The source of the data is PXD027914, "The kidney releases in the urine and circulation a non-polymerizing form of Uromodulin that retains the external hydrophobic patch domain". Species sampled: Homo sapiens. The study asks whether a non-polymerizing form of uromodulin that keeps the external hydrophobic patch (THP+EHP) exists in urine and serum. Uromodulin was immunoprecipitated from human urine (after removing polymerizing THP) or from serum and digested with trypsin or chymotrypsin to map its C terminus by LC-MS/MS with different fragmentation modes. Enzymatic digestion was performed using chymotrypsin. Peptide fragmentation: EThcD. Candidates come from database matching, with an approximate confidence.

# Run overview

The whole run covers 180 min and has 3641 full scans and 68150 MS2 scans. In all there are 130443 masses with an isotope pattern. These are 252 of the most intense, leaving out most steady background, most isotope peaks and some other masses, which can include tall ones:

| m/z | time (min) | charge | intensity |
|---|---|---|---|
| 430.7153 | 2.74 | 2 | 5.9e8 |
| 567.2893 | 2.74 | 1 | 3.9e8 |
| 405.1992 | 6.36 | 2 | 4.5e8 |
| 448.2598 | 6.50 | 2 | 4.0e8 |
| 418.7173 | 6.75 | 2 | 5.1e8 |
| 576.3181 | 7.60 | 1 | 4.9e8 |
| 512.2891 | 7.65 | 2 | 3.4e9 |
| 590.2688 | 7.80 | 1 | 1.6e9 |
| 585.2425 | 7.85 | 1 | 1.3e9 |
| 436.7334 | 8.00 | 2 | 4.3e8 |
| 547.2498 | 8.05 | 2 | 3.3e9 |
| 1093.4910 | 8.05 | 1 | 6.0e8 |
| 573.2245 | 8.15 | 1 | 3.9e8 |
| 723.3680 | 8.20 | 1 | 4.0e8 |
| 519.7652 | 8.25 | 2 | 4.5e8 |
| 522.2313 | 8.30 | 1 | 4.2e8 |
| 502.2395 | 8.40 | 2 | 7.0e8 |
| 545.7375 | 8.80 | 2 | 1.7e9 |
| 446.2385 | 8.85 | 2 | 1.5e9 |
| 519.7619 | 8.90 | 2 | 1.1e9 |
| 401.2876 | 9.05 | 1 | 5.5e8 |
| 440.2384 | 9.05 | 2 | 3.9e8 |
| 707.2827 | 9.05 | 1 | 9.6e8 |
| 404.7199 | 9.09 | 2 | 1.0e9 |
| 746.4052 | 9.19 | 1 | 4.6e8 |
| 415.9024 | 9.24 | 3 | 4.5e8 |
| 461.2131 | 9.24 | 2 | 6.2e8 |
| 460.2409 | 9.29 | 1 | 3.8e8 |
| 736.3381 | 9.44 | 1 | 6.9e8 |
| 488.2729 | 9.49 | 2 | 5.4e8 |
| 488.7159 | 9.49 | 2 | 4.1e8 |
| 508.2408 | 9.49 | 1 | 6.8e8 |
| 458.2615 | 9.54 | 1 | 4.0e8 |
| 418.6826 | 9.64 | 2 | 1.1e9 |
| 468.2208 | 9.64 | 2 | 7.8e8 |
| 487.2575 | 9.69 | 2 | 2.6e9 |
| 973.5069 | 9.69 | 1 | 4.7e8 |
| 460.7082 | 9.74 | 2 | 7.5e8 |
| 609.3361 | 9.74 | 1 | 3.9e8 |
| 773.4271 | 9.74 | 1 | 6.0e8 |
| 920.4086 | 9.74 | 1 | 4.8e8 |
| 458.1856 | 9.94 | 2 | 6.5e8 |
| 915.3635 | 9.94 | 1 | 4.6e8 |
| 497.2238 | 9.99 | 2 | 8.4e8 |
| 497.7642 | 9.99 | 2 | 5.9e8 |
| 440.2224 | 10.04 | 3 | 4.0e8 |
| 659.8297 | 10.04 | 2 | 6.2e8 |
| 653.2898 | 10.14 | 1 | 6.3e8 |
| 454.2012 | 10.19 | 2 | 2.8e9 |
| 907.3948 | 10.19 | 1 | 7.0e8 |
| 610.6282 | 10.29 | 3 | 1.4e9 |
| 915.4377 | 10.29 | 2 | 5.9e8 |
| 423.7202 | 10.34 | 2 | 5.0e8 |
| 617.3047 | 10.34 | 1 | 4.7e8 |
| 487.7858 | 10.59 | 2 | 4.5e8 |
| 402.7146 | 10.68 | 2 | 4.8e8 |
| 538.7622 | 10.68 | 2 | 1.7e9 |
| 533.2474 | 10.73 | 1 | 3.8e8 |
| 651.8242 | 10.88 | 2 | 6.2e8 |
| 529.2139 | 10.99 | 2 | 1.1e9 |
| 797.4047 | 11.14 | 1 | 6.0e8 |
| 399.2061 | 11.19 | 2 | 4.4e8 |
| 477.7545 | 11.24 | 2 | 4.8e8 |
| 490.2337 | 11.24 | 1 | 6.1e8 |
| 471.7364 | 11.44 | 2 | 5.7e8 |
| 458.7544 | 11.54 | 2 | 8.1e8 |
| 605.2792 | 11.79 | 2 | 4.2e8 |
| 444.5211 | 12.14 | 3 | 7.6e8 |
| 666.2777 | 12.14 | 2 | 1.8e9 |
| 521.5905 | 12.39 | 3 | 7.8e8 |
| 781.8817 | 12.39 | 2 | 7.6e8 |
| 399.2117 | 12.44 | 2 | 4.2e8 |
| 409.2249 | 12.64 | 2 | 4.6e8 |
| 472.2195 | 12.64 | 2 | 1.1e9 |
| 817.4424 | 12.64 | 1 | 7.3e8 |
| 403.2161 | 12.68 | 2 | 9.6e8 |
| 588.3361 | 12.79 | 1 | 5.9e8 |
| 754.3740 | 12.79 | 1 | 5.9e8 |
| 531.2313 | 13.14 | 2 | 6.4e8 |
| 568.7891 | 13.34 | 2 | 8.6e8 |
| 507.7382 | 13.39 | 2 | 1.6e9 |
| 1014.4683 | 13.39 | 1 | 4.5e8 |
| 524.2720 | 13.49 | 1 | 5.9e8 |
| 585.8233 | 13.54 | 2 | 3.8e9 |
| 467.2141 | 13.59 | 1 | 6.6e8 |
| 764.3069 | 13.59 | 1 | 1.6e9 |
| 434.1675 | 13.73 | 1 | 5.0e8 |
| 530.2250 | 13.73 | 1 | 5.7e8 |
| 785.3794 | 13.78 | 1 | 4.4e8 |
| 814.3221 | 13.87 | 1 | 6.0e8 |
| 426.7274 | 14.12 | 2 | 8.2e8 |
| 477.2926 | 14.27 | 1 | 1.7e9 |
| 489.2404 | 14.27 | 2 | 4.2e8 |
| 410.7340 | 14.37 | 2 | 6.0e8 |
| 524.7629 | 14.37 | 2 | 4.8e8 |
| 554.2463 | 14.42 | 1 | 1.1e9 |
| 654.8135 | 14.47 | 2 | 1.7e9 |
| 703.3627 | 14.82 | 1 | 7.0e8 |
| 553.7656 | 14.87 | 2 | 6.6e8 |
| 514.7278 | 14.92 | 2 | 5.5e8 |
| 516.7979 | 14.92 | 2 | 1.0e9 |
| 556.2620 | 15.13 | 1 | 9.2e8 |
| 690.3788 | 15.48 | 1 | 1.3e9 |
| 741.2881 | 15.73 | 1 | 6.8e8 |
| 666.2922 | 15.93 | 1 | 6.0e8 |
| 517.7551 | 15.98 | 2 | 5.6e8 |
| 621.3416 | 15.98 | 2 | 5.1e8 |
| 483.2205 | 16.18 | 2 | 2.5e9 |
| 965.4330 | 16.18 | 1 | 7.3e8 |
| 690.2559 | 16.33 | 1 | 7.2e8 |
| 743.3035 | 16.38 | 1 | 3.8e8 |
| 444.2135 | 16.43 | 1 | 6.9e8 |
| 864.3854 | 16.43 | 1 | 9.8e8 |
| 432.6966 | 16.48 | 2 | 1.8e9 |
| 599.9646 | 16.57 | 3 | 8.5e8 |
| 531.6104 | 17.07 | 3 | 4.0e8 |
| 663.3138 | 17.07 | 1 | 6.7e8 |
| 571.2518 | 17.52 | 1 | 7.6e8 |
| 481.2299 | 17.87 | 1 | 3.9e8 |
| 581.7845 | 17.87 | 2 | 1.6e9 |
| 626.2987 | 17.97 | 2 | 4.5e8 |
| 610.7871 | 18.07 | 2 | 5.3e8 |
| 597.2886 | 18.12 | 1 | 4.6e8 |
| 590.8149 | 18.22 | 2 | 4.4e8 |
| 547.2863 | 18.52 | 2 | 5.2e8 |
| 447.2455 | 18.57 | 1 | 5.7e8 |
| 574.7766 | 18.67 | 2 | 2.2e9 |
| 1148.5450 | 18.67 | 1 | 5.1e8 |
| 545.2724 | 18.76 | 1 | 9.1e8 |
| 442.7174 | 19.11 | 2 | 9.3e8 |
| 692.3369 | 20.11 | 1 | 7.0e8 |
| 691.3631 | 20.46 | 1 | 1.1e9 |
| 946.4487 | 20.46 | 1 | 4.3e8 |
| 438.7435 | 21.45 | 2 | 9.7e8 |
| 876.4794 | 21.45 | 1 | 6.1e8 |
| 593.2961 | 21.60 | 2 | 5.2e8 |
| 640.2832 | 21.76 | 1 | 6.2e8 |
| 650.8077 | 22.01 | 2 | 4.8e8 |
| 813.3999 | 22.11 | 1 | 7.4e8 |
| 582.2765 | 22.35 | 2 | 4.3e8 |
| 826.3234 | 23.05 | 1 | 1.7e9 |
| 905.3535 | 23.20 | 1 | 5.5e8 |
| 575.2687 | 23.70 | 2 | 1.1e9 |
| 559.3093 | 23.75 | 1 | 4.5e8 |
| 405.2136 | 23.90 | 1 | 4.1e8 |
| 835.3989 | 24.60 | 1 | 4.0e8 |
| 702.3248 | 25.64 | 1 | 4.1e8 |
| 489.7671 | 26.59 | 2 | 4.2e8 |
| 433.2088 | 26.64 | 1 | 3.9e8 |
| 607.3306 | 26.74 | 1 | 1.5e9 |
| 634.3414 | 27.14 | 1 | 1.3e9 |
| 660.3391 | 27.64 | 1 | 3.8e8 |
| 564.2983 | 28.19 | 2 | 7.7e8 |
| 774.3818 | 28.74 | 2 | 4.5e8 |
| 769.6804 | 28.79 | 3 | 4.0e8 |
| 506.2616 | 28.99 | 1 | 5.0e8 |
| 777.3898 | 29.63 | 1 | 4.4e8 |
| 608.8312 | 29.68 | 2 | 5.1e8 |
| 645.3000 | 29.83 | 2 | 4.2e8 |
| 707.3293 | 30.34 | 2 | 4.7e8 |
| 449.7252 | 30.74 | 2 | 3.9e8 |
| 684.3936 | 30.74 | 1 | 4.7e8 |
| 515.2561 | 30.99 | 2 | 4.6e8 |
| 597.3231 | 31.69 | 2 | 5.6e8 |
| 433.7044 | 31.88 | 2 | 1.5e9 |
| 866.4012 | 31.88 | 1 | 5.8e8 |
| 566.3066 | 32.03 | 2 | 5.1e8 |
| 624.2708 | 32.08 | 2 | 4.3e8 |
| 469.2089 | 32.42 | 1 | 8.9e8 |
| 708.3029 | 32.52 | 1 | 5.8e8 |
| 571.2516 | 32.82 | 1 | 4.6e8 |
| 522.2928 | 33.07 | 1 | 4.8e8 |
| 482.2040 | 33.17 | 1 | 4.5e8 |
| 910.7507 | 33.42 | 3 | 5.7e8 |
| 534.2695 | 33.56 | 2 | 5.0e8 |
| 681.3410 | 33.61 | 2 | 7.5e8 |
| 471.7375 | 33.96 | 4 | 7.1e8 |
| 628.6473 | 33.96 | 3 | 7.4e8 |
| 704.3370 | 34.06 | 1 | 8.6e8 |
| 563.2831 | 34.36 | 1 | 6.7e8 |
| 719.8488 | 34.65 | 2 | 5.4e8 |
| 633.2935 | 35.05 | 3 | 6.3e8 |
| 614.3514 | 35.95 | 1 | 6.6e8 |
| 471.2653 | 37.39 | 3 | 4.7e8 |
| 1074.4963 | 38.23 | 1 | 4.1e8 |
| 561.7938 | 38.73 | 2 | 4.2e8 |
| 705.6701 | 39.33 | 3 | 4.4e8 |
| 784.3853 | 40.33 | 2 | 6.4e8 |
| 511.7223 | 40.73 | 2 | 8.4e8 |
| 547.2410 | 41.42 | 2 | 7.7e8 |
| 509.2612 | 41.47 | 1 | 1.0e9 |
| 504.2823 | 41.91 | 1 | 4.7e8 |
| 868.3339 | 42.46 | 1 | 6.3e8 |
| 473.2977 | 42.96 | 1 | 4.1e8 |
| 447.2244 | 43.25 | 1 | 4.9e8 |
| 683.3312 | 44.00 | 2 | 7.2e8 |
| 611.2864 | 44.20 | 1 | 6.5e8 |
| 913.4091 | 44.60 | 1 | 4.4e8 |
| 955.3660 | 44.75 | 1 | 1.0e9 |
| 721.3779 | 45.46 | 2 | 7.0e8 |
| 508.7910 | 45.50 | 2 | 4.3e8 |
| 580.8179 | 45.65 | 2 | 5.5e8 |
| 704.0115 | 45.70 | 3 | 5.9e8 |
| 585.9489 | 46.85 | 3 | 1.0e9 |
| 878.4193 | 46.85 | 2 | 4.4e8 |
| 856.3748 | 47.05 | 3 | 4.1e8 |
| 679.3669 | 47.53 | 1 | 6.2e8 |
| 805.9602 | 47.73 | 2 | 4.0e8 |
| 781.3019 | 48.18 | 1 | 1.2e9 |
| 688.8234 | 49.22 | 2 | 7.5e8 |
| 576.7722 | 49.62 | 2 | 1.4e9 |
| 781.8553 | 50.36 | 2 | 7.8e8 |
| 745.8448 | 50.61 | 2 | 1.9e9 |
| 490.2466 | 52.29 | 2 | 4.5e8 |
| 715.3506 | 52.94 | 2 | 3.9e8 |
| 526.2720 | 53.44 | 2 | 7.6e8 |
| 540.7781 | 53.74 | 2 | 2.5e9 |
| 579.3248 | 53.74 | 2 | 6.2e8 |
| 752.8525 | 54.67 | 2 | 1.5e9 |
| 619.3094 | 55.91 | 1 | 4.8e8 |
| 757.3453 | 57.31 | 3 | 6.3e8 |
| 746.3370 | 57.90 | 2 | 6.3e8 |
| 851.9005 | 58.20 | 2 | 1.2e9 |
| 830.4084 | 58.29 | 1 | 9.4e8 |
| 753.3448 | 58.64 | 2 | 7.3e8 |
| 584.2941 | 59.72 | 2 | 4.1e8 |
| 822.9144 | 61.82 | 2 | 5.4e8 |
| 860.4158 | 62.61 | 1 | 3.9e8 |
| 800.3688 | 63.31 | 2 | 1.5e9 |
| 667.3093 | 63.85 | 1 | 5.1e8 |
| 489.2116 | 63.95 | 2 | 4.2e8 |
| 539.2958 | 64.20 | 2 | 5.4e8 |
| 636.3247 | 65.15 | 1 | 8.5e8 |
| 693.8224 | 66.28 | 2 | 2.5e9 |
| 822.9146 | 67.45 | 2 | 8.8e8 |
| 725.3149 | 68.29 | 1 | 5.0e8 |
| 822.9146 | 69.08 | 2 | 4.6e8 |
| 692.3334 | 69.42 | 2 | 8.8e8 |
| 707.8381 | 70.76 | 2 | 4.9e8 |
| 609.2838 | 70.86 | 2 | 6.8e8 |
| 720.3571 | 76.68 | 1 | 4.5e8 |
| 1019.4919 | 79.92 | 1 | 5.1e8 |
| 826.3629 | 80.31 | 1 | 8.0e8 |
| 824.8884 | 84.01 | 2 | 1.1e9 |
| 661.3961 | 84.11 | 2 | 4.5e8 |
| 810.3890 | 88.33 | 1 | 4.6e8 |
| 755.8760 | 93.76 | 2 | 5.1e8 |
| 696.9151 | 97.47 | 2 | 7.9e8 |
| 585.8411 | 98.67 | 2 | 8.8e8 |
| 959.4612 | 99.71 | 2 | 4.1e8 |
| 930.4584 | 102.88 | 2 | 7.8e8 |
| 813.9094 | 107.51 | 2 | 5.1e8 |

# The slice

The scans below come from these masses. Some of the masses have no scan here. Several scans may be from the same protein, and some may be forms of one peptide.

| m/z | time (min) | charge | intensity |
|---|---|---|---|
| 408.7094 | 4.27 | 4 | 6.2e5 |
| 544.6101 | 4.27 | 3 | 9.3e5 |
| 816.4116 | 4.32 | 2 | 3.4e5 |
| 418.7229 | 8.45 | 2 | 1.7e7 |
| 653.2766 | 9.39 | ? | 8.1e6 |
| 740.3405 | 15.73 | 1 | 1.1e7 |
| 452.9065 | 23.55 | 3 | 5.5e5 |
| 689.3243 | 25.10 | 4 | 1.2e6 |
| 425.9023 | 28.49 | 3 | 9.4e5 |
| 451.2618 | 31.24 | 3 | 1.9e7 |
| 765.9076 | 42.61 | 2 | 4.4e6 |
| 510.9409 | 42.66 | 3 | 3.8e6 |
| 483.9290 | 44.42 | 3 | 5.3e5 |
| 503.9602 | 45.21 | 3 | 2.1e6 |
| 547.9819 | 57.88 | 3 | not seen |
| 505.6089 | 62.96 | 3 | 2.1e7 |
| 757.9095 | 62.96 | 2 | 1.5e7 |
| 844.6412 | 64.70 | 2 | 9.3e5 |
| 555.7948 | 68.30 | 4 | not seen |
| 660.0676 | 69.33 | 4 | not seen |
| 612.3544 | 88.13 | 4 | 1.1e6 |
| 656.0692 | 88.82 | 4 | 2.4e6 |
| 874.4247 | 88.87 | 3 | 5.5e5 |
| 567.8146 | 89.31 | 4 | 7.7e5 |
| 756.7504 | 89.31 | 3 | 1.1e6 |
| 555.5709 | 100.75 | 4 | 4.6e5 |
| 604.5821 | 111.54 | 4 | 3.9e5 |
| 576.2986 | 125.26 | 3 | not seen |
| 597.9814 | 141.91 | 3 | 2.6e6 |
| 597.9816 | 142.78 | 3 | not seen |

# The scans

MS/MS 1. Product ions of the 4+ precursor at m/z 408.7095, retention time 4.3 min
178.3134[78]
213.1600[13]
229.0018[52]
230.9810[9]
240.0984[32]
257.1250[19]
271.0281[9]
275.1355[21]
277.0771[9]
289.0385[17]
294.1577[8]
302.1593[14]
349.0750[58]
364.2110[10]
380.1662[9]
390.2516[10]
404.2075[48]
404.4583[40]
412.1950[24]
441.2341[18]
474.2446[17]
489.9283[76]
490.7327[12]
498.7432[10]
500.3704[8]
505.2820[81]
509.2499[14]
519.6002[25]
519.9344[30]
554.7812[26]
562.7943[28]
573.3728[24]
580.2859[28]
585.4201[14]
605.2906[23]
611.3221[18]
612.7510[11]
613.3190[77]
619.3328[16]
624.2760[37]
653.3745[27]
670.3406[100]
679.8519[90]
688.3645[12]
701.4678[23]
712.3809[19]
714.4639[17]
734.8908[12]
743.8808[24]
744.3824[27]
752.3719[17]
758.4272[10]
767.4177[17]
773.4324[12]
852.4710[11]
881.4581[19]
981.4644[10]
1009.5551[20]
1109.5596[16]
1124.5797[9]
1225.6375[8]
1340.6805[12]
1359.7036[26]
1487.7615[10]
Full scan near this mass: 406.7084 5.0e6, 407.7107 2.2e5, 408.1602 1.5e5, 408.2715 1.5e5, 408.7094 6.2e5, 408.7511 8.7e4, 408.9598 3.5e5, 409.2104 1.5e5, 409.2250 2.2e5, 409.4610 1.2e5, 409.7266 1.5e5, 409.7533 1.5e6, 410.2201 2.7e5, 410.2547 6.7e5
Sequence: EQHIKNNKDTNKY (0.99)
Ions assigned:
b2-H2O 240.0984
c2 275.1355
z2 294.1577
precursor-H2O 4+ 404.2075
precursor-H2O 4+ M+1 404.4583
c3 412.1950
c7 2+ 441.2341
c12 3+ 489.9283
z8 2+ 490.7327
y8 2+ 498.7432
c8 2+ 505.2820
z4 509.2499
z9 2+ 554.7812
y9 2+ 562.7943
z10 2+ 611.3221
c10 2+ 613.3190
y10 2+ 619.3328
z5 624.2760
c5 653.3745
c11 2+ 670.3406
z11 2+ 679.8519
z12 2+ 743.8808
z12 2+ M+1 744.3824
z6 752.3719
c6 767.4177
c7 881.4581
z8+H 981.4644
c8 1009.5551
z9+H 1109.5596
y9 1124.5797
c10 1225.6375
z11+H 1359.7036
z12+H 1487.7615

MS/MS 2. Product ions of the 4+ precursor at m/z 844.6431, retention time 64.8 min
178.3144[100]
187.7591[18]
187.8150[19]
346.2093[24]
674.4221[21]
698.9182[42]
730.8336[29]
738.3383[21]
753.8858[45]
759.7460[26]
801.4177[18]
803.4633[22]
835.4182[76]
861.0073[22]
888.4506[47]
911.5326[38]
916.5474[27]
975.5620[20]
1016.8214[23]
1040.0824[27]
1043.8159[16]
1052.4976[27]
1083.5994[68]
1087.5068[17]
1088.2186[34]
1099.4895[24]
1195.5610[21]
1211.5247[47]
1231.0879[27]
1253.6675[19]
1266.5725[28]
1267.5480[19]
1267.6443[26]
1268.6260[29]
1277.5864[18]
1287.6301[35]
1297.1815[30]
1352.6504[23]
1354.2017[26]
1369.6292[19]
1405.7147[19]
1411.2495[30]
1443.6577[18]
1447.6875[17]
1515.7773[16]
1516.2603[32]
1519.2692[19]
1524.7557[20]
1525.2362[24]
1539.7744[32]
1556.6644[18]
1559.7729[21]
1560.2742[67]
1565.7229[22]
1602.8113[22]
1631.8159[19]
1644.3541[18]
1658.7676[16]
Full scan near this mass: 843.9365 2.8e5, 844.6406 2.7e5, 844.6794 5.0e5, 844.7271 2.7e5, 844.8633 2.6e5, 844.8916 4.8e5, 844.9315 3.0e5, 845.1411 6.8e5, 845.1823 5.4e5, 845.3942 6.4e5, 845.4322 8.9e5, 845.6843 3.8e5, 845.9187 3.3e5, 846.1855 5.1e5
Sequence: none found

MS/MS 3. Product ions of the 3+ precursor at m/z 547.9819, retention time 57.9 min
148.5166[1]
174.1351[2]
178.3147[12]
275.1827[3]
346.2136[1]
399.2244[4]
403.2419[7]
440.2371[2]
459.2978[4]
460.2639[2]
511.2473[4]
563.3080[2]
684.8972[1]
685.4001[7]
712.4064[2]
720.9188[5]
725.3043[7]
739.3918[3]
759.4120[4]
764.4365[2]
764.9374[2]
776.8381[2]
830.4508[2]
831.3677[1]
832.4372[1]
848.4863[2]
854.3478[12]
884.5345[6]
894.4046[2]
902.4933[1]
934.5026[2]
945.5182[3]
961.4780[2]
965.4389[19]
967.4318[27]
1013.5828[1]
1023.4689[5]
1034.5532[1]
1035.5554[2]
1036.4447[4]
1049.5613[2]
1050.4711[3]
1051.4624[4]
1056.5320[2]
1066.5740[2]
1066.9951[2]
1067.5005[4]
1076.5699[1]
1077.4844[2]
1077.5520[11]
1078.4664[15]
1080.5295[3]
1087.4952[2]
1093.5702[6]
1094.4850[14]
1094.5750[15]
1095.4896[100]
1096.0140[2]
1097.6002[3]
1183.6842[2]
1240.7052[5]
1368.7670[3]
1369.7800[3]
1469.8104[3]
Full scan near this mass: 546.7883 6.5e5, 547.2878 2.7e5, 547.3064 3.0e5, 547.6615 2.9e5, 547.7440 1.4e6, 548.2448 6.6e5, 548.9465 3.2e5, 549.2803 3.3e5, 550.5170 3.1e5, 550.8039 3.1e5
Sequence: RTQGAVEAAKVGALASL (0.99)
Ions assigned:
c1 174.1351
c2 275.1827
c3 403.2419
c4 460.2639
c14 2+ 685.4001
b15 2+ 712.4064
c15 2+ 720.9188
c7 759.4120
c16 2+ 764.4365
c16 2+ M+1 764.9374
c8 830.4508
z10 884.5345
z11 1013.5828
z13 1183.6842
z14 1240.7052
z15 1368.7670
z15+H 1369.7800
z16 1469.8104

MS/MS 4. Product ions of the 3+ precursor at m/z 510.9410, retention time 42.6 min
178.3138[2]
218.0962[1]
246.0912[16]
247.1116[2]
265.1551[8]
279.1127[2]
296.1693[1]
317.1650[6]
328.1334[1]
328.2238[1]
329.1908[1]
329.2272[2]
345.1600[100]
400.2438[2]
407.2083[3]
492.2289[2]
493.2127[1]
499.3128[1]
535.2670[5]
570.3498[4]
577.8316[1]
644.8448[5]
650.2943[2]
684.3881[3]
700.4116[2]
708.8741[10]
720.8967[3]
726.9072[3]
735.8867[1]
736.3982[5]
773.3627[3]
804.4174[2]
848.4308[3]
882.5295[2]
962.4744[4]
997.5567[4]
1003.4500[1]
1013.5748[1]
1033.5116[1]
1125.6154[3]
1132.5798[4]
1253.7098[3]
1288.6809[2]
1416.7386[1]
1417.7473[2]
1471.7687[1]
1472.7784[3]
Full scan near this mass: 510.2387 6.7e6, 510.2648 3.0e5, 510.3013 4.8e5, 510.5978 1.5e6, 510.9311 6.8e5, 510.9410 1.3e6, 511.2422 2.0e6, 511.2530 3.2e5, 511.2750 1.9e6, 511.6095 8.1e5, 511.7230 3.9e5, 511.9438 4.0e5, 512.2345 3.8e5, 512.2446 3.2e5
Sequence: M[Oxidation]NKQDVVNAVRQL (0.99)
Ions assigned:
c2 279.1127
z3 400.2438
c3 407.2083
z4 499.3128
c4 535.2670
z5 570.3498
c11 2+ 644.8448
c5 650.2943
z6 684.3881
y6 700.4116
c12 2+ 708.8741
c7 848.4308
z8 882.5295
c8 962.4744
z9 997.5567
y9 1013.5748
c9 1033.5116
z10 1125.6154
c10 1132.5798
z11 1253.7098
c11 1288.6809
c12 1416.7386

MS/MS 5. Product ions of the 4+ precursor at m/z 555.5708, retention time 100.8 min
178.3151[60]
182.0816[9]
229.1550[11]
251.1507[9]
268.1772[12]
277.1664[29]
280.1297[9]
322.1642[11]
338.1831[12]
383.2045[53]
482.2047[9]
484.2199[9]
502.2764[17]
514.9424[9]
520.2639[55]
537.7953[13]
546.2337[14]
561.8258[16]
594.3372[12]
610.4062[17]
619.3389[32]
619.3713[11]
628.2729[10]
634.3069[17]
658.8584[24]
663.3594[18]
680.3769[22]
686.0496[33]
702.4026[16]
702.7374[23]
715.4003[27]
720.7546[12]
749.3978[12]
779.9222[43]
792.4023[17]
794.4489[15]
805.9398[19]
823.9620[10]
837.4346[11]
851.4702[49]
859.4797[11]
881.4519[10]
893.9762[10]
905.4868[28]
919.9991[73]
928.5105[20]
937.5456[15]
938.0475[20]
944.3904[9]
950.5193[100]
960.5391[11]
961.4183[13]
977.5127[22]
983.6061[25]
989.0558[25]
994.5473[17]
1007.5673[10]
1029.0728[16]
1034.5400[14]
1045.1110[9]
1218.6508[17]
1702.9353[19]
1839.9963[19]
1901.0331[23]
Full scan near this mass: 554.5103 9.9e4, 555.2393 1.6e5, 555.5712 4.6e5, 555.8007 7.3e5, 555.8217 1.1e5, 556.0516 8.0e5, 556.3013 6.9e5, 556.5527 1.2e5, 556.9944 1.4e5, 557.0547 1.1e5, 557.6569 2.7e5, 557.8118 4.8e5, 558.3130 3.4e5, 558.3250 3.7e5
Sequence: DLTKVWPHKDYPLIPVGKL (0.99)
Ions assigned:
c9 2+ 561.8258
z6 610.4062
c10 2+ 619.3389
c18 3+ 702.4026
c18 3+ M+1 702.7374
c12 2+ 749.3978
c13 2+ 805.9398
z14 2+ 823.9620
b15-NH3 2+ 893.9762
z16 2+ 937.5456
z16 2+ M+1 938.0475
c16 2+ 960.5391
b8 977.5127
z9 983.6061
c17 2+ 989.0558
c8 994.5473

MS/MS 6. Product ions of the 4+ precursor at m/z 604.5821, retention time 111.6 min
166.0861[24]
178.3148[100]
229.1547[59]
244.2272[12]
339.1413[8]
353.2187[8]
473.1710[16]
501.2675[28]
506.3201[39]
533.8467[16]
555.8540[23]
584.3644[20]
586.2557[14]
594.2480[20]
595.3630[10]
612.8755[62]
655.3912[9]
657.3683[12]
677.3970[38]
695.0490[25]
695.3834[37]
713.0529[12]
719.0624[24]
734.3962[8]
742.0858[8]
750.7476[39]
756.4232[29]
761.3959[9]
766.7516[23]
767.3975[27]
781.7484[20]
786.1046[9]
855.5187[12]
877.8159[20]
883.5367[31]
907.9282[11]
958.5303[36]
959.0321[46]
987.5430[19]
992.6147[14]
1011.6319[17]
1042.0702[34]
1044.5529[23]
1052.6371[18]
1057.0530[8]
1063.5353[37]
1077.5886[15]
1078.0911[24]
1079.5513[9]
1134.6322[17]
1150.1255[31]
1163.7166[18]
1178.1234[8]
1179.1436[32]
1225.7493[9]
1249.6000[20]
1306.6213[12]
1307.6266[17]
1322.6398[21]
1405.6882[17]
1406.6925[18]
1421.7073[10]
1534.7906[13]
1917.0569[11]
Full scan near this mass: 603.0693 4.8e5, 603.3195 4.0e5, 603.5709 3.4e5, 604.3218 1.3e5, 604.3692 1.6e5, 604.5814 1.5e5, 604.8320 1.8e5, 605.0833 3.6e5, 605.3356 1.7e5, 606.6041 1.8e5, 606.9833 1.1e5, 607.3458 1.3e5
Sequence: TLPDGRIIKVGGERFEAPEALF (0.99)
Ions assigned:
y1 166.0861
c5 501.2675
c9 2+ 506.3201
c10 2+ 555.8540
c11 2+ 584.3644
b12-H2O 2+ 595.3630
c12 2+ 612.8755
c6 657.3683
c13 2+ 677.3970
c19 3+ 695.0490
c19 3+ M+1 695.3834
b20 3+ 713.0529
y20 3+ 734.3962
b21 3+ 750.7476
c21 3+ 756.4232
z21 3+ 766.7516
z14 2+ 767.3975
c8 883.5367
z17 2+ 958.5303
z17 2+ M+1 959.0321
c9 1011.6319
c19 2+ 1042.0702
z19 2+ 1044.5529
z9 1063.5353
c20 2+ 1077.5886
c20 2+ M+1 1078.0911
y9 1079.5513
z11 1249.6000
z12 1306.6213
z12+H 1307.6266
y12 1322.6398
z13 1405.6882
z13+H 1406.6925
y13 1421.7073
z14+H 1534.7906
z17+H 1917.0569

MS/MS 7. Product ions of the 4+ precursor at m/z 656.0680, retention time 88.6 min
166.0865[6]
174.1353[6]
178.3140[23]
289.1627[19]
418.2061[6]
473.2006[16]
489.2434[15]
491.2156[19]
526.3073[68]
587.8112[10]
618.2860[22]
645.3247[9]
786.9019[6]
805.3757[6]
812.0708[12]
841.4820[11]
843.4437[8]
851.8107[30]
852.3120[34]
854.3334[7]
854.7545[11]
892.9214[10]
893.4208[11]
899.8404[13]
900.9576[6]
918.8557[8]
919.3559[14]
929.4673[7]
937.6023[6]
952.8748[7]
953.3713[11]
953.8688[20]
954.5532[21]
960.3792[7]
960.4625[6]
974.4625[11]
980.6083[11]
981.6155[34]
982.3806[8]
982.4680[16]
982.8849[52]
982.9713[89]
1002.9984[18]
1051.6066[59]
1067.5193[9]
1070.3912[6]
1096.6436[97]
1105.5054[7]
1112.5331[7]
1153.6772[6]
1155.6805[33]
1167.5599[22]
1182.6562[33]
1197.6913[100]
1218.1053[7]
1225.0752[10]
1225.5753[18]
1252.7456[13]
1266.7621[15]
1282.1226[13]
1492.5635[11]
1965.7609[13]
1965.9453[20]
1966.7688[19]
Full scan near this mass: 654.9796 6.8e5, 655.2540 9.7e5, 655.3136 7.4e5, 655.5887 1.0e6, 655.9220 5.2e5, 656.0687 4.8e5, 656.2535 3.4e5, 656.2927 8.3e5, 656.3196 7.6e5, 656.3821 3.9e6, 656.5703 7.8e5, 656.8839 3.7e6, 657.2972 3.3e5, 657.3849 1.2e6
Sequence: RDEAERIMRDSPVIDGHNDLPW (0.99)
Ions assigned:
c1 174.1353
c2 289.1627
c3 418.2061
c4 489.2434
c9 2+ 587.8112
c5 618.2860
c10 2+ 645.3247
c13 2+ 786.9019
c21 3+ 812.0708
c14 2+ 843.4437
c15 2+ 900.9576
c16 2+ 929.4673
z17 2+ 1002.9984
z18 2+ 1067.5193
c19 2+ 1112.5331
z20 2+ 1167.5599
z21 2+ 1225.0752
z21 2+ M+1 1225.5753

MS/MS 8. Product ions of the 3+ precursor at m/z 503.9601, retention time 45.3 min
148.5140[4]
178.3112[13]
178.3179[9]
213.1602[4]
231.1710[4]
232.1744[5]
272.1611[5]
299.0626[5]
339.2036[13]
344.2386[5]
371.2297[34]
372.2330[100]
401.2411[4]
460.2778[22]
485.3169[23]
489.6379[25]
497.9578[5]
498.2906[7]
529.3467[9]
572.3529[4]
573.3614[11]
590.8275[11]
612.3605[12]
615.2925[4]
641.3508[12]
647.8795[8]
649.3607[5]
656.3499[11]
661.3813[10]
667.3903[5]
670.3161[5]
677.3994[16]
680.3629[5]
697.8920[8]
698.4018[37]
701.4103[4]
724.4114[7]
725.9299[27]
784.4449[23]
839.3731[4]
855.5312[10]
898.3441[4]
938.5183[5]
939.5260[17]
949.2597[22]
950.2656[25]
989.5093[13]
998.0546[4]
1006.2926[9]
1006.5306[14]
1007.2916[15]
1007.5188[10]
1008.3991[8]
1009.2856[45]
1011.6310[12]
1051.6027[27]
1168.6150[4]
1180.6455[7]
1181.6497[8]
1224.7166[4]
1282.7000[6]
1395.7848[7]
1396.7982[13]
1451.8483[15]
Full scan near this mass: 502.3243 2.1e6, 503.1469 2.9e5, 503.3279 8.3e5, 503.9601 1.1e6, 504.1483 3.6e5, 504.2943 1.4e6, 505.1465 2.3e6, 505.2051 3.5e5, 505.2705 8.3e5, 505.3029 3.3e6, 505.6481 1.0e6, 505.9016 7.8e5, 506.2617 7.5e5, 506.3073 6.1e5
Sequence: VLTEIGPKRDPATL (0.99)
Ions assigned:
b2 213.1602
y4 401.2411
c4 460.2778
precursor-H2O 3+ 497.9578
precursor-H2O 3+ M+1 498.2906
c5-H 572.3529
c5 573.3614
z11 2+ 590.8275
c11 2+ 612.3605
z12 2+ 641.3508
c12 2+ 647.8795
y12 2+ 649.3607
z6 656.3499
z13 2+ 697.8920
c13 2+ 698.4018
z7 784.4449
c8 855.5312
z9 938.5183
z9+H 939.5260
c9 1011.6310
z10 1051.6027
z11 1180.6455
z11+H 1181.6497
z12+H 1282.7000
z13+H 1395.7848

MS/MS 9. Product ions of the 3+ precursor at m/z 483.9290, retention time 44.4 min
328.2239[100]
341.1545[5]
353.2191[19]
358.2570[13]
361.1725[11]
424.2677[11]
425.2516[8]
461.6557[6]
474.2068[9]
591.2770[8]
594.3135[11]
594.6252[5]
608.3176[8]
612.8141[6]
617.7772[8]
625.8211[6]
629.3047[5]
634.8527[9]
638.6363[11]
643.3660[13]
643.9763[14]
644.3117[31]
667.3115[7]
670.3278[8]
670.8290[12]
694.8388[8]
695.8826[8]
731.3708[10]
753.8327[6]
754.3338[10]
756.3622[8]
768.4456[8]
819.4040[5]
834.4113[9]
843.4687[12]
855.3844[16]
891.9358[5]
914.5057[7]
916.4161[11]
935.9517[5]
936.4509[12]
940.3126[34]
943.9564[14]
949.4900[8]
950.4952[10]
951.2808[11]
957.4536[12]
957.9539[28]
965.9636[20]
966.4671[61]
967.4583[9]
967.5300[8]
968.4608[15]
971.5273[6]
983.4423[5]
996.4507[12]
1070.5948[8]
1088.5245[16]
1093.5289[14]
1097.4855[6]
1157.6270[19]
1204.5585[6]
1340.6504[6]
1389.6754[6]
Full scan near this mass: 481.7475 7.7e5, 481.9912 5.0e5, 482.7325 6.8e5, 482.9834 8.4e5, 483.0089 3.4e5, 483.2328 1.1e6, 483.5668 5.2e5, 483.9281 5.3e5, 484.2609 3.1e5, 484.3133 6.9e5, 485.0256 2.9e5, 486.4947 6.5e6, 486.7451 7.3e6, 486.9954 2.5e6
Sequence: ALRDVAAEAGVSKY (0.90)
Ions assigned:
c3 358.2570
z6 608.3176
b13 2+ 634.8527
c13 2+ 643.3660
c8 843.4687
c9 914.5057
c10 971.5273
c11 1070.5948
z11 1093.5289
c12 1157.6270

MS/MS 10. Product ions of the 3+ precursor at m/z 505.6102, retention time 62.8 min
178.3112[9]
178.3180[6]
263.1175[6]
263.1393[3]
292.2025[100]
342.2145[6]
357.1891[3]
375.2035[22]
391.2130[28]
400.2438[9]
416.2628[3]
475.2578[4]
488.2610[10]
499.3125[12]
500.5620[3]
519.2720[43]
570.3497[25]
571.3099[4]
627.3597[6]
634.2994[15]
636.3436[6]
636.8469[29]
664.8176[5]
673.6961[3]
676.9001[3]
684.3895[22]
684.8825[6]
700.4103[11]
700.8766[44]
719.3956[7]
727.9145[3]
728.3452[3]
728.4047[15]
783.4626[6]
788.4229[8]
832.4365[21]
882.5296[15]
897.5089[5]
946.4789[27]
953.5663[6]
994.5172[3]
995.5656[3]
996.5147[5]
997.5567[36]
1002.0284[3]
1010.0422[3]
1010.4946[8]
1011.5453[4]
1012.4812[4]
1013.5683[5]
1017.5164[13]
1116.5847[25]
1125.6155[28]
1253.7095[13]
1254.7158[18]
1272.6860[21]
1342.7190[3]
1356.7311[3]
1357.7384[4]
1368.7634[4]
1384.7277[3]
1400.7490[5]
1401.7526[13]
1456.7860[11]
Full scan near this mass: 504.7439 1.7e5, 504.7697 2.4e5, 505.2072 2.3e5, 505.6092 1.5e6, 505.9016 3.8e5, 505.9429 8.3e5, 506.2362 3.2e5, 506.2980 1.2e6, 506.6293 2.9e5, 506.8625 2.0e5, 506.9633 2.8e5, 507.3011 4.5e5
Against scan 4, the neutral mass is about 15.99 Da lighter. Recurring here: that scan's z3, z4, z5, z6, z8, z9, z10 and z11. Moved by the same mass: scan 4's c2 to 263.1175, c3 to 391.2130, c4 to 519.2720, c5 to 634.2994, c7 to 832.4365.
Sequence: MNKQDVVNAVRQL (0.99)
Ions assigned:
c2 263.1175
c3 391.2130
z3 400.2438
y3 416.2628
z4 499.3125
c4 519.2720
z5 570.3497
z11 2+ 627.3597
c5 634.2994
c11 2+ 636.8469
z6 684.3895
y6 700.4103
c12 2+ 700.8766
z7 783.4626
c7 832.4365
z8 882.5296
c8 946.4789
y9-H2O 995.5656
z9 997.5567
y9 1013.5683
c9 1017.5164
c10 1116.5847
z10 1125.6155
z11 1253.7095
z11+H 1254.7158
c11 1272.6860
z12+H 1368.7634
c12 1400.7490

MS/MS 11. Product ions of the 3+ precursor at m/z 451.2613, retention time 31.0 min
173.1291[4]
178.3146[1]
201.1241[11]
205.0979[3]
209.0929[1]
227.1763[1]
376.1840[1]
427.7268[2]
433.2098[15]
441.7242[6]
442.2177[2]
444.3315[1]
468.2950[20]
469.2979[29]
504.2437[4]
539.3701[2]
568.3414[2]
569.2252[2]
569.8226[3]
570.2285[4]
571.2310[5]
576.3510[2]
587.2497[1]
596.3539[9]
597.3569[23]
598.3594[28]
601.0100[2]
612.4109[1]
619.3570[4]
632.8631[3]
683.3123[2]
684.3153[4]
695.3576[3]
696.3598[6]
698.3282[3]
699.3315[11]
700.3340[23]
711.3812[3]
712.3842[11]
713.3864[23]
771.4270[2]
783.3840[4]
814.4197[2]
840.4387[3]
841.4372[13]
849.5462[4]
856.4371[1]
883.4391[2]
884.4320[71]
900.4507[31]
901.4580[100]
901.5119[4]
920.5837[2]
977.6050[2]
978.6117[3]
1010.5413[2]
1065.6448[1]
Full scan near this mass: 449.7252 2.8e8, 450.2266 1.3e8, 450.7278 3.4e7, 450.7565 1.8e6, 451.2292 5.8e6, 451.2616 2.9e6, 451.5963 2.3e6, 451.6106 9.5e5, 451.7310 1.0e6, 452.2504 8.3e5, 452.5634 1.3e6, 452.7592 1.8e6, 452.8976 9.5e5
Sequence: AEASGARPGVPKVL (0.90)
Ions assigned:
c4 376.1840
c5 433.2098
c6 504.2437
z5 539.3701
z12 2+ 568.3414
c12 2+ 569.8226
y12 2+ 576.3510
y6 612.4109
c13 2+ 619.3570
z13 2+ 632.8631
c9 814.4197
z8 849.5462
z9 920.5837
z10 977.6050
z10+H 978.6117
c11 1010.5413
z11+H 1065.6448

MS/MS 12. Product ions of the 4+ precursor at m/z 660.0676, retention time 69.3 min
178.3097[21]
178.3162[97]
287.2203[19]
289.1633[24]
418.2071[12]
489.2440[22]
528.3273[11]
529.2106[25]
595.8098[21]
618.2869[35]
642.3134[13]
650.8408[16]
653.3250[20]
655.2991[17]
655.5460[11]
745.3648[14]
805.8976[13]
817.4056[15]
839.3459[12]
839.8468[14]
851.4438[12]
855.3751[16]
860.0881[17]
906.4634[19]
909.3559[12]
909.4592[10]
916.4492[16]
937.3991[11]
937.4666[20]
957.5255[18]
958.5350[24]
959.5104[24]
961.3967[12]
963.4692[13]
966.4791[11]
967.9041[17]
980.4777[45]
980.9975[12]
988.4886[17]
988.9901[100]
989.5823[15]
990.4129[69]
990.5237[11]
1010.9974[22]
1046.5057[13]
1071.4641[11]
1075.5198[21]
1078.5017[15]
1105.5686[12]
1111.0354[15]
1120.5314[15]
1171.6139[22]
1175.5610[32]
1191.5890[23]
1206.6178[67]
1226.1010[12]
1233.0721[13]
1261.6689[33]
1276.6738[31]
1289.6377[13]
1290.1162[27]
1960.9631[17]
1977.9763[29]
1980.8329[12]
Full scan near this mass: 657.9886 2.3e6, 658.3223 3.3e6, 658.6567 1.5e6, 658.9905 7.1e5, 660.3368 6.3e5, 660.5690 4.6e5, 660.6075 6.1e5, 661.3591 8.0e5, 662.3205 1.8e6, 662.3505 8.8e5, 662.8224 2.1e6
Compared with scan 7, the neutral mass is about 16.00 Da heavier. The peaks in common include that scan's c2, c3, c4 and c5. Shifted by that mass, divided by the ion's charge: scan 7's c9 2+ to 595.8098, c10 2+ to 653.3250, c14 2+ to 851.4438, c16 2+ to 937.4666, c19 2+ to 1120.5314.
Sequence: RDEAERIM[Oxidation]RDSPVIDGHNDLPW (0.99)
Ions assigned:
c2 289.1633
c3 418.2071
c4 489.2440
c9 2+ 595.8098
c5 618.2869
c10 2+ 653.3250
c12 2+ 745.3648
c21 3+ 817.4056
c14 2+ 851.4438
z8 937.3991
c16 2+ 937.4666
z17 2+ 1010.9974
z18 2+ 1075.5198
z19 2+ 1111.0354
c19 2+ 1120.5314
z20 2+ 1175.5610
z21 2+ 1233.0721

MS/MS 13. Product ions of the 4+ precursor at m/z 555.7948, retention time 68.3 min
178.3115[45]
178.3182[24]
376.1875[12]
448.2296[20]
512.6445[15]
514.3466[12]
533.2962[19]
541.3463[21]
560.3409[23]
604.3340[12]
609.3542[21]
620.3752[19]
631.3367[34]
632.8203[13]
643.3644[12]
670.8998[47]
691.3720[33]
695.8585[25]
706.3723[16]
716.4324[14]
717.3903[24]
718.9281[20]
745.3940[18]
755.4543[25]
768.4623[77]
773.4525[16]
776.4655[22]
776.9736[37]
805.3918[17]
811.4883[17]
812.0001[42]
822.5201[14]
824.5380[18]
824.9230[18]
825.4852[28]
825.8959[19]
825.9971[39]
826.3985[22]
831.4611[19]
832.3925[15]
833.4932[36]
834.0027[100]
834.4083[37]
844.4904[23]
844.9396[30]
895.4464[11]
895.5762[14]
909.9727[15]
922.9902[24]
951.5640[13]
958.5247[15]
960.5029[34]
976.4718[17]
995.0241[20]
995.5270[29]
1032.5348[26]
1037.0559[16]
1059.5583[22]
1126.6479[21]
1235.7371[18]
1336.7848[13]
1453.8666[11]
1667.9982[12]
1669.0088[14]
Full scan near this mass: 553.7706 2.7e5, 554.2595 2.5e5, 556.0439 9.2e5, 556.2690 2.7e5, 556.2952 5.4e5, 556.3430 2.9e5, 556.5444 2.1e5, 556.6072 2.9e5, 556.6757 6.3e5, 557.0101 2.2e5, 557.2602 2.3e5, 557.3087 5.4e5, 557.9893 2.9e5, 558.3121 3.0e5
Sequence: SQVADHLDHIKEVAGARAVGF (0.99)
Ions assigned:
b7 2+ 376.1875
z5 533.2962
z6 604.3340
y12 2+ 609.3542
c11 2+ 631.3367
c20 3+ 691.3720
c12 2+ 695.8585
z20 3+ 706.3723
c13 2+ 745.3940
z9 831.4611
c16 2+ 844.9396
z17 2+ 909.9727
c17 2+ 922.9902
z10 960.5029
z19 2+ 995.0241
z19 2+ M+1 995.5270

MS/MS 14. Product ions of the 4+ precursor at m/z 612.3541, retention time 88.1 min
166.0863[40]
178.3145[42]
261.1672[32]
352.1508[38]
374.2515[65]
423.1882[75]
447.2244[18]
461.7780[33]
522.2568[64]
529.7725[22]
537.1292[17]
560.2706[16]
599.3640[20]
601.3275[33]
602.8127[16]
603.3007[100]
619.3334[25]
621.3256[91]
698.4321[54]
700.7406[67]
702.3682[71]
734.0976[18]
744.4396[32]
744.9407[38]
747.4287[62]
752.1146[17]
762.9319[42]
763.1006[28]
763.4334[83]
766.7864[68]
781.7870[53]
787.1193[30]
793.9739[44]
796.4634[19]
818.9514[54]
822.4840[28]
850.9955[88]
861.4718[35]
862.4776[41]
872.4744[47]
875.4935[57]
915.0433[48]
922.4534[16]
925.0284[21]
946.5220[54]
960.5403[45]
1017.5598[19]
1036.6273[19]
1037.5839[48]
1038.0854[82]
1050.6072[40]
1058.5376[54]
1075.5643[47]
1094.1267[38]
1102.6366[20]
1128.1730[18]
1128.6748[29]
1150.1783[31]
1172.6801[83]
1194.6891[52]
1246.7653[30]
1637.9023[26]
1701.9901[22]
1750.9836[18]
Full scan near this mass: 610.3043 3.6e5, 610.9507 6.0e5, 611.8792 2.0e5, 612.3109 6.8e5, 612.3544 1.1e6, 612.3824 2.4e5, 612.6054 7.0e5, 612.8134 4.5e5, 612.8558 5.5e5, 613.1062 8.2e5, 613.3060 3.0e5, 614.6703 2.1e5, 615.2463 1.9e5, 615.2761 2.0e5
Sequence: SRLQPVLQPLPSPGVGGKRDVVF (0.99)
Ions assigned:
y1 166.0863
c2 261.1672
c3 374.2515
b8 2+ 461.7780
c5 599.3640
z12 2+ 601.3275
z5 619.3334
c6 698.4321
c20 3+ 700.7406
c14 2+ 744.4396
c14 2+ M+1 744.9407
z6 747.4287
y15 2+ 762.9319
c22 3+ 766.7864
z22 3+ 781.7870
y22 3+ 787.1193
c15 2+ 793.9739
z16 2+ 818.9514
c16 2+ 822.4840
c17 2+ 850.9955
z8 861.4718
z8+H 862.4776
z17 2+ 875.4935
c18 2+ 915.0433
z18 2+ 925.0284
z9 960.5403
z10 1017.5598
c9 1036.6273
z20 2+ 1037.5839
z20 2+ M+1 1038.0854
c20 2+ 1050.6072
z21 2+ 1094.1267
c11 1246.7653
z16+H 1637.9023
z17+H 1750.9836

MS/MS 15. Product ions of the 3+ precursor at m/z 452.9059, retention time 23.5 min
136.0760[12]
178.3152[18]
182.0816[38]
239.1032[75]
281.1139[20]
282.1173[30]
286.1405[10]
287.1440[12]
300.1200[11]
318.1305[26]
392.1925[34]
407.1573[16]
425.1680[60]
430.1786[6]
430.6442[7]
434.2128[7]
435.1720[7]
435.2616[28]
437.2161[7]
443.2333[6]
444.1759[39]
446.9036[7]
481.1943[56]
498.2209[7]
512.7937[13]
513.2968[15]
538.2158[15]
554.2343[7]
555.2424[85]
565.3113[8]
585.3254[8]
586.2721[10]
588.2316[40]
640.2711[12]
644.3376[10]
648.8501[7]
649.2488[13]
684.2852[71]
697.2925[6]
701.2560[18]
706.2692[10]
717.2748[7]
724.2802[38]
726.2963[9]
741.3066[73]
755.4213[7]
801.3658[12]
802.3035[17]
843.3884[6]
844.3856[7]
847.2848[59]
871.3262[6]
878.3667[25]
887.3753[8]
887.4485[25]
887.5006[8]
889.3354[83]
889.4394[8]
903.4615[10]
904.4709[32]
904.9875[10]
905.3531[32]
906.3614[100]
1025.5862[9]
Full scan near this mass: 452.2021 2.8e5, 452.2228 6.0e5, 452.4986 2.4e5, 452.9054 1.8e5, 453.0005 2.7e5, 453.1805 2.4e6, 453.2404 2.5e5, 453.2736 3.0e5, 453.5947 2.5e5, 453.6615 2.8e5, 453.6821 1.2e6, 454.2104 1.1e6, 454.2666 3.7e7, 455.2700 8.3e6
Sequence: ENNIGVKPRSGW (0.65); else another sequence or form (0.35)
Ions assigned:
precursor-H2O 3+ 446.9036
c9 2+ 513.2968
c11 2+ 585.3254
c6 644.3376
c9 1025.5862

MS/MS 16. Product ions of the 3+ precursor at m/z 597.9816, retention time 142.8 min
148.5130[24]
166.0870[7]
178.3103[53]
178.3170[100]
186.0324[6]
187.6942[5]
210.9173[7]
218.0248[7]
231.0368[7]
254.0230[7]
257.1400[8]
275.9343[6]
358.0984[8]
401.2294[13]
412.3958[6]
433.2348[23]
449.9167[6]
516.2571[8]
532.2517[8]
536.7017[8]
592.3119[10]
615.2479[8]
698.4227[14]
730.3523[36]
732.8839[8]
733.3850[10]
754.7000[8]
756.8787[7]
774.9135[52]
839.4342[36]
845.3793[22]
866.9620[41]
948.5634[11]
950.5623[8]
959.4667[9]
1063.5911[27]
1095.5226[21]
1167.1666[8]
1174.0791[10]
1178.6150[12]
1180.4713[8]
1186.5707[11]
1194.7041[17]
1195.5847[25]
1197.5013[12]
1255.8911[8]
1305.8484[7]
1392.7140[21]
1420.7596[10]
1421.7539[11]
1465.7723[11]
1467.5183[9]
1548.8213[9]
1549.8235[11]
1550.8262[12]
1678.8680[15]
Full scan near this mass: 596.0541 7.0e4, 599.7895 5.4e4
Sequence: HFVDVDDLHIIVQEL (0.99)
Ions assigned:
a2 257.1400
c3 401.2294
c4 516.2571
z6 698.4227
c6 730.3523
c13 2+ 774.9135
c14 2+ 839.4342
c7 845.3793
z8 948.5634
z9 1063.5911
c9 1095.5226
z10 1178.6150
z12 1392.7140
c12 1420.7596
c12 M+1 1421.7539
c13 1548.8213
c13 M+1 1549.8235
c13 M+2 1550.8262

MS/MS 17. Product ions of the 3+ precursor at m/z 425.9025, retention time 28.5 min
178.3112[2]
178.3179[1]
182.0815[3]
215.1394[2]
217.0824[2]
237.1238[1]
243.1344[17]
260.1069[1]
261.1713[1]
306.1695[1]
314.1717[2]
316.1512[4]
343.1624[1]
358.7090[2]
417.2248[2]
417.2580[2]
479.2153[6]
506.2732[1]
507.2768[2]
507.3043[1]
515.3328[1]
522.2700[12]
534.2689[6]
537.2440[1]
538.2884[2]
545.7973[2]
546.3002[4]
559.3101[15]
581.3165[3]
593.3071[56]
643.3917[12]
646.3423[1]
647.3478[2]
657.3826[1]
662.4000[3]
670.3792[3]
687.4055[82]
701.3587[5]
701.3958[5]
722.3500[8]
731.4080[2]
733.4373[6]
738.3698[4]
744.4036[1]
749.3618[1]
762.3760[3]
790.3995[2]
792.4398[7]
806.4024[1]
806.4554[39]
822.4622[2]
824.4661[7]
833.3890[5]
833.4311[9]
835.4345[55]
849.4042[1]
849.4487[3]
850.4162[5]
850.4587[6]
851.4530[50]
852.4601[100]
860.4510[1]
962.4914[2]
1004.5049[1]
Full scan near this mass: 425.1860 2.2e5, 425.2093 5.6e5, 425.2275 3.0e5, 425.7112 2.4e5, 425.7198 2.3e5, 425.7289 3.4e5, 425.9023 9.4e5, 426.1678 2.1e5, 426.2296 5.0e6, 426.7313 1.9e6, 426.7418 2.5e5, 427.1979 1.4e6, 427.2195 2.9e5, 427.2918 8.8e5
Sequence: RVSGETDLSKAL (0.90)
Ions assigned:
c4 417.2580
z5 515.3328
c10 2+ 545.7973
c5 546.3002
c11 2+ 581.3165
c6-H 646.3423
c6 647.3478
z7 731.4080
c7 762.3760
z8 860.4510
c9 962.4914
z10 1004.5049

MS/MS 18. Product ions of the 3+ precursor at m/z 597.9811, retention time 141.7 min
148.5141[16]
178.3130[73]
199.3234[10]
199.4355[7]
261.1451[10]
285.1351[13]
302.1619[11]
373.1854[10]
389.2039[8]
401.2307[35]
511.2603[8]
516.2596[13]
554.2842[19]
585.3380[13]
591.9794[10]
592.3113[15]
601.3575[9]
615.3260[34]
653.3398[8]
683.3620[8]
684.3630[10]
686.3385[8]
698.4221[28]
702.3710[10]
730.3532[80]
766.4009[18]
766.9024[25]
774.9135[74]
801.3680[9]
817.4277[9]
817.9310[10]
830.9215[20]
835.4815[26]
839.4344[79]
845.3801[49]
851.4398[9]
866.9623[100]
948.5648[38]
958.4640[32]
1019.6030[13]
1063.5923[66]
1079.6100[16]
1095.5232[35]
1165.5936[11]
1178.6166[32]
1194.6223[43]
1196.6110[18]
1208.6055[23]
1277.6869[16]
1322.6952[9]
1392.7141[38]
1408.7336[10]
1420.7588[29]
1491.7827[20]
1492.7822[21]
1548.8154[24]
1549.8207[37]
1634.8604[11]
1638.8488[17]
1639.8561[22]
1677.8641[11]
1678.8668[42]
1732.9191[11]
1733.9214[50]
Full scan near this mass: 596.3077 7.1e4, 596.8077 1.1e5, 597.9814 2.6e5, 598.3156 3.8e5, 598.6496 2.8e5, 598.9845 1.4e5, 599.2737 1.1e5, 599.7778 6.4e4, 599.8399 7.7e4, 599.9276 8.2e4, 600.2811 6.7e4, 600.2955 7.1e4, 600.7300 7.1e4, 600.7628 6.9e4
The same precursor as scan 16. Recurring here: scan 16's c13, c13 2+, c14 2+, z6, z8, z9, z10 and z12.
Sequence: HFVDVDDLHIIVQEL (0.99)
Ions assigned:
y2 261.1451
b2 285.1351
c2 302.1619
z3 373.1854
y3 389.2039
c3 401.2307
c4 516.2596
z5 585.3380
precursor-H2O 3+ 591.9794
precursor-NH3 3+ 592.3113
y5 601.3575
c5 615.3260
z6 698.4221
b12 2+ 702.3710
c6 730.3532
b13 2+ 766.4009
b13 2+ M+1 766.9024
c13 2+ 774.9135
b14 2+ 830.9215
z7 835.4815
c14 2+ 839.4344
c7 845.3801
z8 948.5648
c8 958.4640
z9 1063.5923
y9 1079.6100
c9 1095.5232
z10 1178.6166
c10 1208.6055
z11 1277.6869
z12 1392.7141
y12 1408.7336
c12 1420.7588
z13 1491.7827
z13+H 1492.7822
c13 1548.8154
c13 M+1 1549.8207
z14 1638.8488
z14+H 1639.8561
c14 1677.8641

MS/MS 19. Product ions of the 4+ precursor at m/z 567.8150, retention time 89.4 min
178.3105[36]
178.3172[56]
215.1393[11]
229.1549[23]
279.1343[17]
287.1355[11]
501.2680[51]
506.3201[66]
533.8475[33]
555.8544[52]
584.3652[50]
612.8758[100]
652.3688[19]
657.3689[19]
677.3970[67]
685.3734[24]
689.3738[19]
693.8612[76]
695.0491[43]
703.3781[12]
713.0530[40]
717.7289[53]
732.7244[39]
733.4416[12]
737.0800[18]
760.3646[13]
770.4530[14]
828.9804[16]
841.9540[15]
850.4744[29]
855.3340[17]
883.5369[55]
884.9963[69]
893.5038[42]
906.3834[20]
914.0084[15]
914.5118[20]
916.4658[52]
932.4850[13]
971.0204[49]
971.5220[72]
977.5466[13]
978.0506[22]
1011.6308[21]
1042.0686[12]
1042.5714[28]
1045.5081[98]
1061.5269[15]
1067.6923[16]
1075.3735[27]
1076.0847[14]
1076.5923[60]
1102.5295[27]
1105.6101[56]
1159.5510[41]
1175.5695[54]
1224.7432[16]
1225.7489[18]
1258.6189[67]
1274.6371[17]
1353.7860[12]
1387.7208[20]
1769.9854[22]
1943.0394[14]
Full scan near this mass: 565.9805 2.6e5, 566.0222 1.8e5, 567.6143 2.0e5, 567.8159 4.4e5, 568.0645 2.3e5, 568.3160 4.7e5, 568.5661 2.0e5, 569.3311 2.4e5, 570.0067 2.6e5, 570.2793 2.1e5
Against scan 6, this peptide measures about 147.07 Da lighter. Shared peaks include scan 6's c9, c9 2+, c10 2+, c11 2+, c12 2+, c13 2+, c19 2+ and c19 3+. Shifted by that mass, divided by the ion's charge: that scan's y9 to 932.4850 (y8 here), y12 to 1175.5695 (y11 here), y13 to 1274.6371 (y12 here), y20 3+ to 685.3734 (y19 3+ here), z9 to 916.4658 (z8 here).
Sequence: TLPDGRIIKVGGERFEAPEAL (0.99)
Ions assigned:
b2 215.1393
c5 501.2680
c9 2+ 506.3201
c10 2+ 555.8544
c11 2+ 584.3652
c12 2+ 612.8758
c6 657.3689
c13 2+ 677.3970
y19 3+ 685.3734
b19 3+ 689.3738
z13 2+ 693.8612
c19 3+ 695.0491
b20 3+ 713.0530
z20 3+ 717.7289
z7 760.3646
c7 770.4530
c15 2+ 828.9804
c8 883.5369
b16 2+ 884.9963
c16 2+ 893.5038
z8 916.4658
y8 932.4850
z18 2+ 971.0204
z18 2+ M+1 971.5220
c18 2+ 977.5466
c18 2+ M+1 978.0506
c9 1011.6308
c19 2+ 1042.0686
c19 2+ M+1 1042.5714
z9 1045.5081
y9 1061.5269
z20 2+ 1076.0847
z10 1102.5295
z11 1159.5510
y11 1175.5695
c12 1224.7432
c12 M+1 1225.7489
z12 1258.6189
y12 1274.6371
c13 1353.7860
z13+H 1387.7208
z16+H 1769.9854

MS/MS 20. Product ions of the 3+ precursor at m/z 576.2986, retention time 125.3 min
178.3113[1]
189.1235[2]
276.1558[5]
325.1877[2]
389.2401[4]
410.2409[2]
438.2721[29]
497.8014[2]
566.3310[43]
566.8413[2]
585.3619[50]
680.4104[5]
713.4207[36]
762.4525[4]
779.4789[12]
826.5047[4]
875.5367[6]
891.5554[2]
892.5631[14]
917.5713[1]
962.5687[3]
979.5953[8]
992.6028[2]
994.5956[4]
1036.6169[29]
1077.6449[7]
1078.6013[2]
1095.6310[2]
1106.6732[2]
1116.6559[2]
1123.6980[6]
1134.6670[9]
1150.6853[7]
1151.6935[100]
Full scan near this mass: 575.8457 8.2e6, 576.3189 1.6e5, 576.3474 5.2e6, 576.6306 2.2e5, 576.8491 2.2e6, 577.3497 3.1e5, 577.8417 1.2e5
Sequence: unassigned

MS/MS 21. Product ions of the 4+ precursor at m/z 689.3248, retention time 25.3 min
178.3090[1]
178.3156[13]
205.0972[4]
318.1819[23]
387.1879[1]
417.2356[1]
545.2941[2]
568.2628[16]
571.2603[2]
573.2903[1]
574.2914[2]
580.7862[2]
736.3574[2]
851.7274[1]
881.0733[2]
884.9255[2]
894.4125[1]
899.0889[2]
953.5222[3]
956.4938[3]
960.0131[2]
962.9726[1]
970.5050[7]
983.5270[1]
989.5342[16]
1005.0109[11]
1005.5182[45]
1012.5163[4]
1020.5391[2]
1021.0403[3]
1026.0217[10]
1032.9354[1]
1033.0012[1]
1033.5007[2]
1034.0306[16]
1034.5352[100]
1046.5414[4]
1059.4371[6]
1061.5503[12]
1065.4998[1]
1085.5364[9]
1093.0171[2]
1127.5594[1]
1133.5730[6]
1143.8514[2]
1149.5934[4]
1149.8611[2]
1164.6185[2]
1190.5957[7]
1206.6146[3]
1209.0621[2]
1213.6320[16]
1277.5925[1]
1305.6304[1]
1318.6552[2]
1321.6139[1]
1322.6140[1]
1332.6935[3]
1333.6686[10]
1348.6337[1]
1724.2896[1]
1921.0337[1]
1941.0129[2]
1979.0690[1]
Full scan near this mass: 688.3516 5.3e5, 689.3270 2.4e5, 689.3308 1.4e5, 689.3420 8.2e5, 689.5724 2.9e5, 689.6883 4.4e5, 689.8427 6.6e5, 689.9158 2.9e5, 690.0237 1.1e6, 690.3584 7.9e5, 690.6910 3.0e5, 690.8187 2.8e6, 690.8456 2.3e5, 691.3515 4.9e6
Sequence: unidentified

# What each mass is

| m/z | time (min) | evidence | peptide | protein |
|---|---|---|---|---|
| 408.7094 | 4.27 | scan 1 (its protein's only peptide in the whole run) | EQHIKNNKDTNKY | FAM3C (rests on one peptide) |
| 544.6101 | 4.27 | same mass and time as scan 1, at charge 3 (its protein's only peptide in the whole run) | EQHIKNNKDTNKY | FAM3C (rests on one peptide) |
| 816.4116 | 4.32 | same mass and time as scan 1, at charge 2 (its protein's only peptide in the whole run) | EQHIKNNKDTNKY | FAM3C (rests on one peptide) |
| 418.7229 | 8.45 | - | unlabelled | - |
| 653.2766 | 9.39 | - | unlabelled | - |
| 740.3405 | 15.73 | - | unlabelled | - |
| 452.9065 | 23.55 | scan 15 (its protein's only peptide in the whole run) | ENNIGVKPRSGW (uncertain) | MAN2A1, if the peptide is right (rests on one peptide) |
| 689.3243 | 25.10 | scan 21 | unlabelled | - |
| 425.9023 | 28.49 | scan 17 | RVSGETDLSKAL | IMPA2 |
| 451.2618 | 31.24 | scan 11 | AEASGARPGVPKVL | VWA1 |
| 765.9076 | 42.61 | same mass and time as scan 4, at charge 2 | M[Oxidation]NKQDVVNAVRQL | COL6A3 |
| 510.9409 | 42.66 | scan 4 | M[Oxidation]NKQDVVNAVRQL | COL6A3 |
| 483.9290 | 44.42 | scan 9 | ALRDVAAEAGVSKY | CRTAC1 |
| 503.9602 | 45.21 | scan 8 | VLTEIGPKRDPATL | IMPA2 |
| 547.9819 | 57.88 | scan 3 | RTQGAVEAAKVGALASL | CPQ |
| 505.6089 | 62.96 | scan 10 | MNKQDVVNAVRQL | COL6A3 |
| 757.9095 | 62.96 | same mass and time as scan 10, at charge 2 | MNKQDVVNAVRQL | COL6A3 |
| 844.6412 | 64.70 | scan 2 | unlabelled | - |
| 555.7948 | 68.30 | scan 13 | SQVADHLDHIKEVAGARAVGF | DPEP1 |
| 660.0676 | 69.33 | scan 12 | RDEAERIM[Oxidation]RDSPVIDGHNDLPW | DPEP1 |
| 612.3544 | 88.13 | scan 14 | SRLQPVLQPLPSPGVGGKRDVVF | COL6A3 |
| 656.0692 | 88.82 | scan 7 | RDEAERIMRDSPVIDGHNDLPW | DPEP1 |
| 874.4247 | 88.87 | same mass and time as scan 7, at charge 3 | RDEAERIMRDSPVIDGHNDLPW | DPEP1 |
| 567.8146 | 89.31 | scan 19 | TLPDGRIIKVGGERFEAPEAL | ACTR2 |
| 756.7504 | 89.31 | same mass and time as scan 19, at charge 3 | TLPDGRIIKVGGERFEAPEAL | ACTR2 |
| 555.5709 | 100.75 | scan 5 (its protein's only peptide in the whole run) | DLTKVWPHKDYPLIPVGKL | CAT (rests on one peptide) |
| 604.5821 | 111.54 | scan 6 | TLPDGRIIKVGGERFEAPEALF | ACTR2 |
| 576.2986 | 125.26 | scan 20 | unlabelled | - |
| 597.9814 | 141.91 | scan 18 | HFVDVDDLHIIVQEL | VWA1 |
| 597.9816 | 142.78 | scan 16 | HFVDVDDLHIIVQEL | VWA1 |

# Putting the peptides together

- Scans 4, 10 and 14: 2 peptides of Collagen alpha-3(VI) chain (COL6A3, P12111). These scans cover residues 1086-1098 and 1214-1236 of its 3177 residues.
- Scans 6 and 19: 2 peptides of Actin-related protein 2 (ACTR2, P61160). These scans cover residues 245-266 of its 394 residues.
- Scans 7, 12 and 13: 2 peptides of Dipeptidase 1 (DPEP1, P16444). These scans cover residues 20-41 and 281-301 of its 411 residues.
- Scans 8 and 17: 2 peptides of Inositol monophosphatase 2 (IMPA2, O14732). These scans cover residues 158-183 of its 288 residues.
- Scans 11, 16 and 18: 2 peptides of von Willebrand factor A domain-containing protein 1 (VWA1, Q6PCB0). These scans cover residues 126-139 and 191-205 of its 445 residues.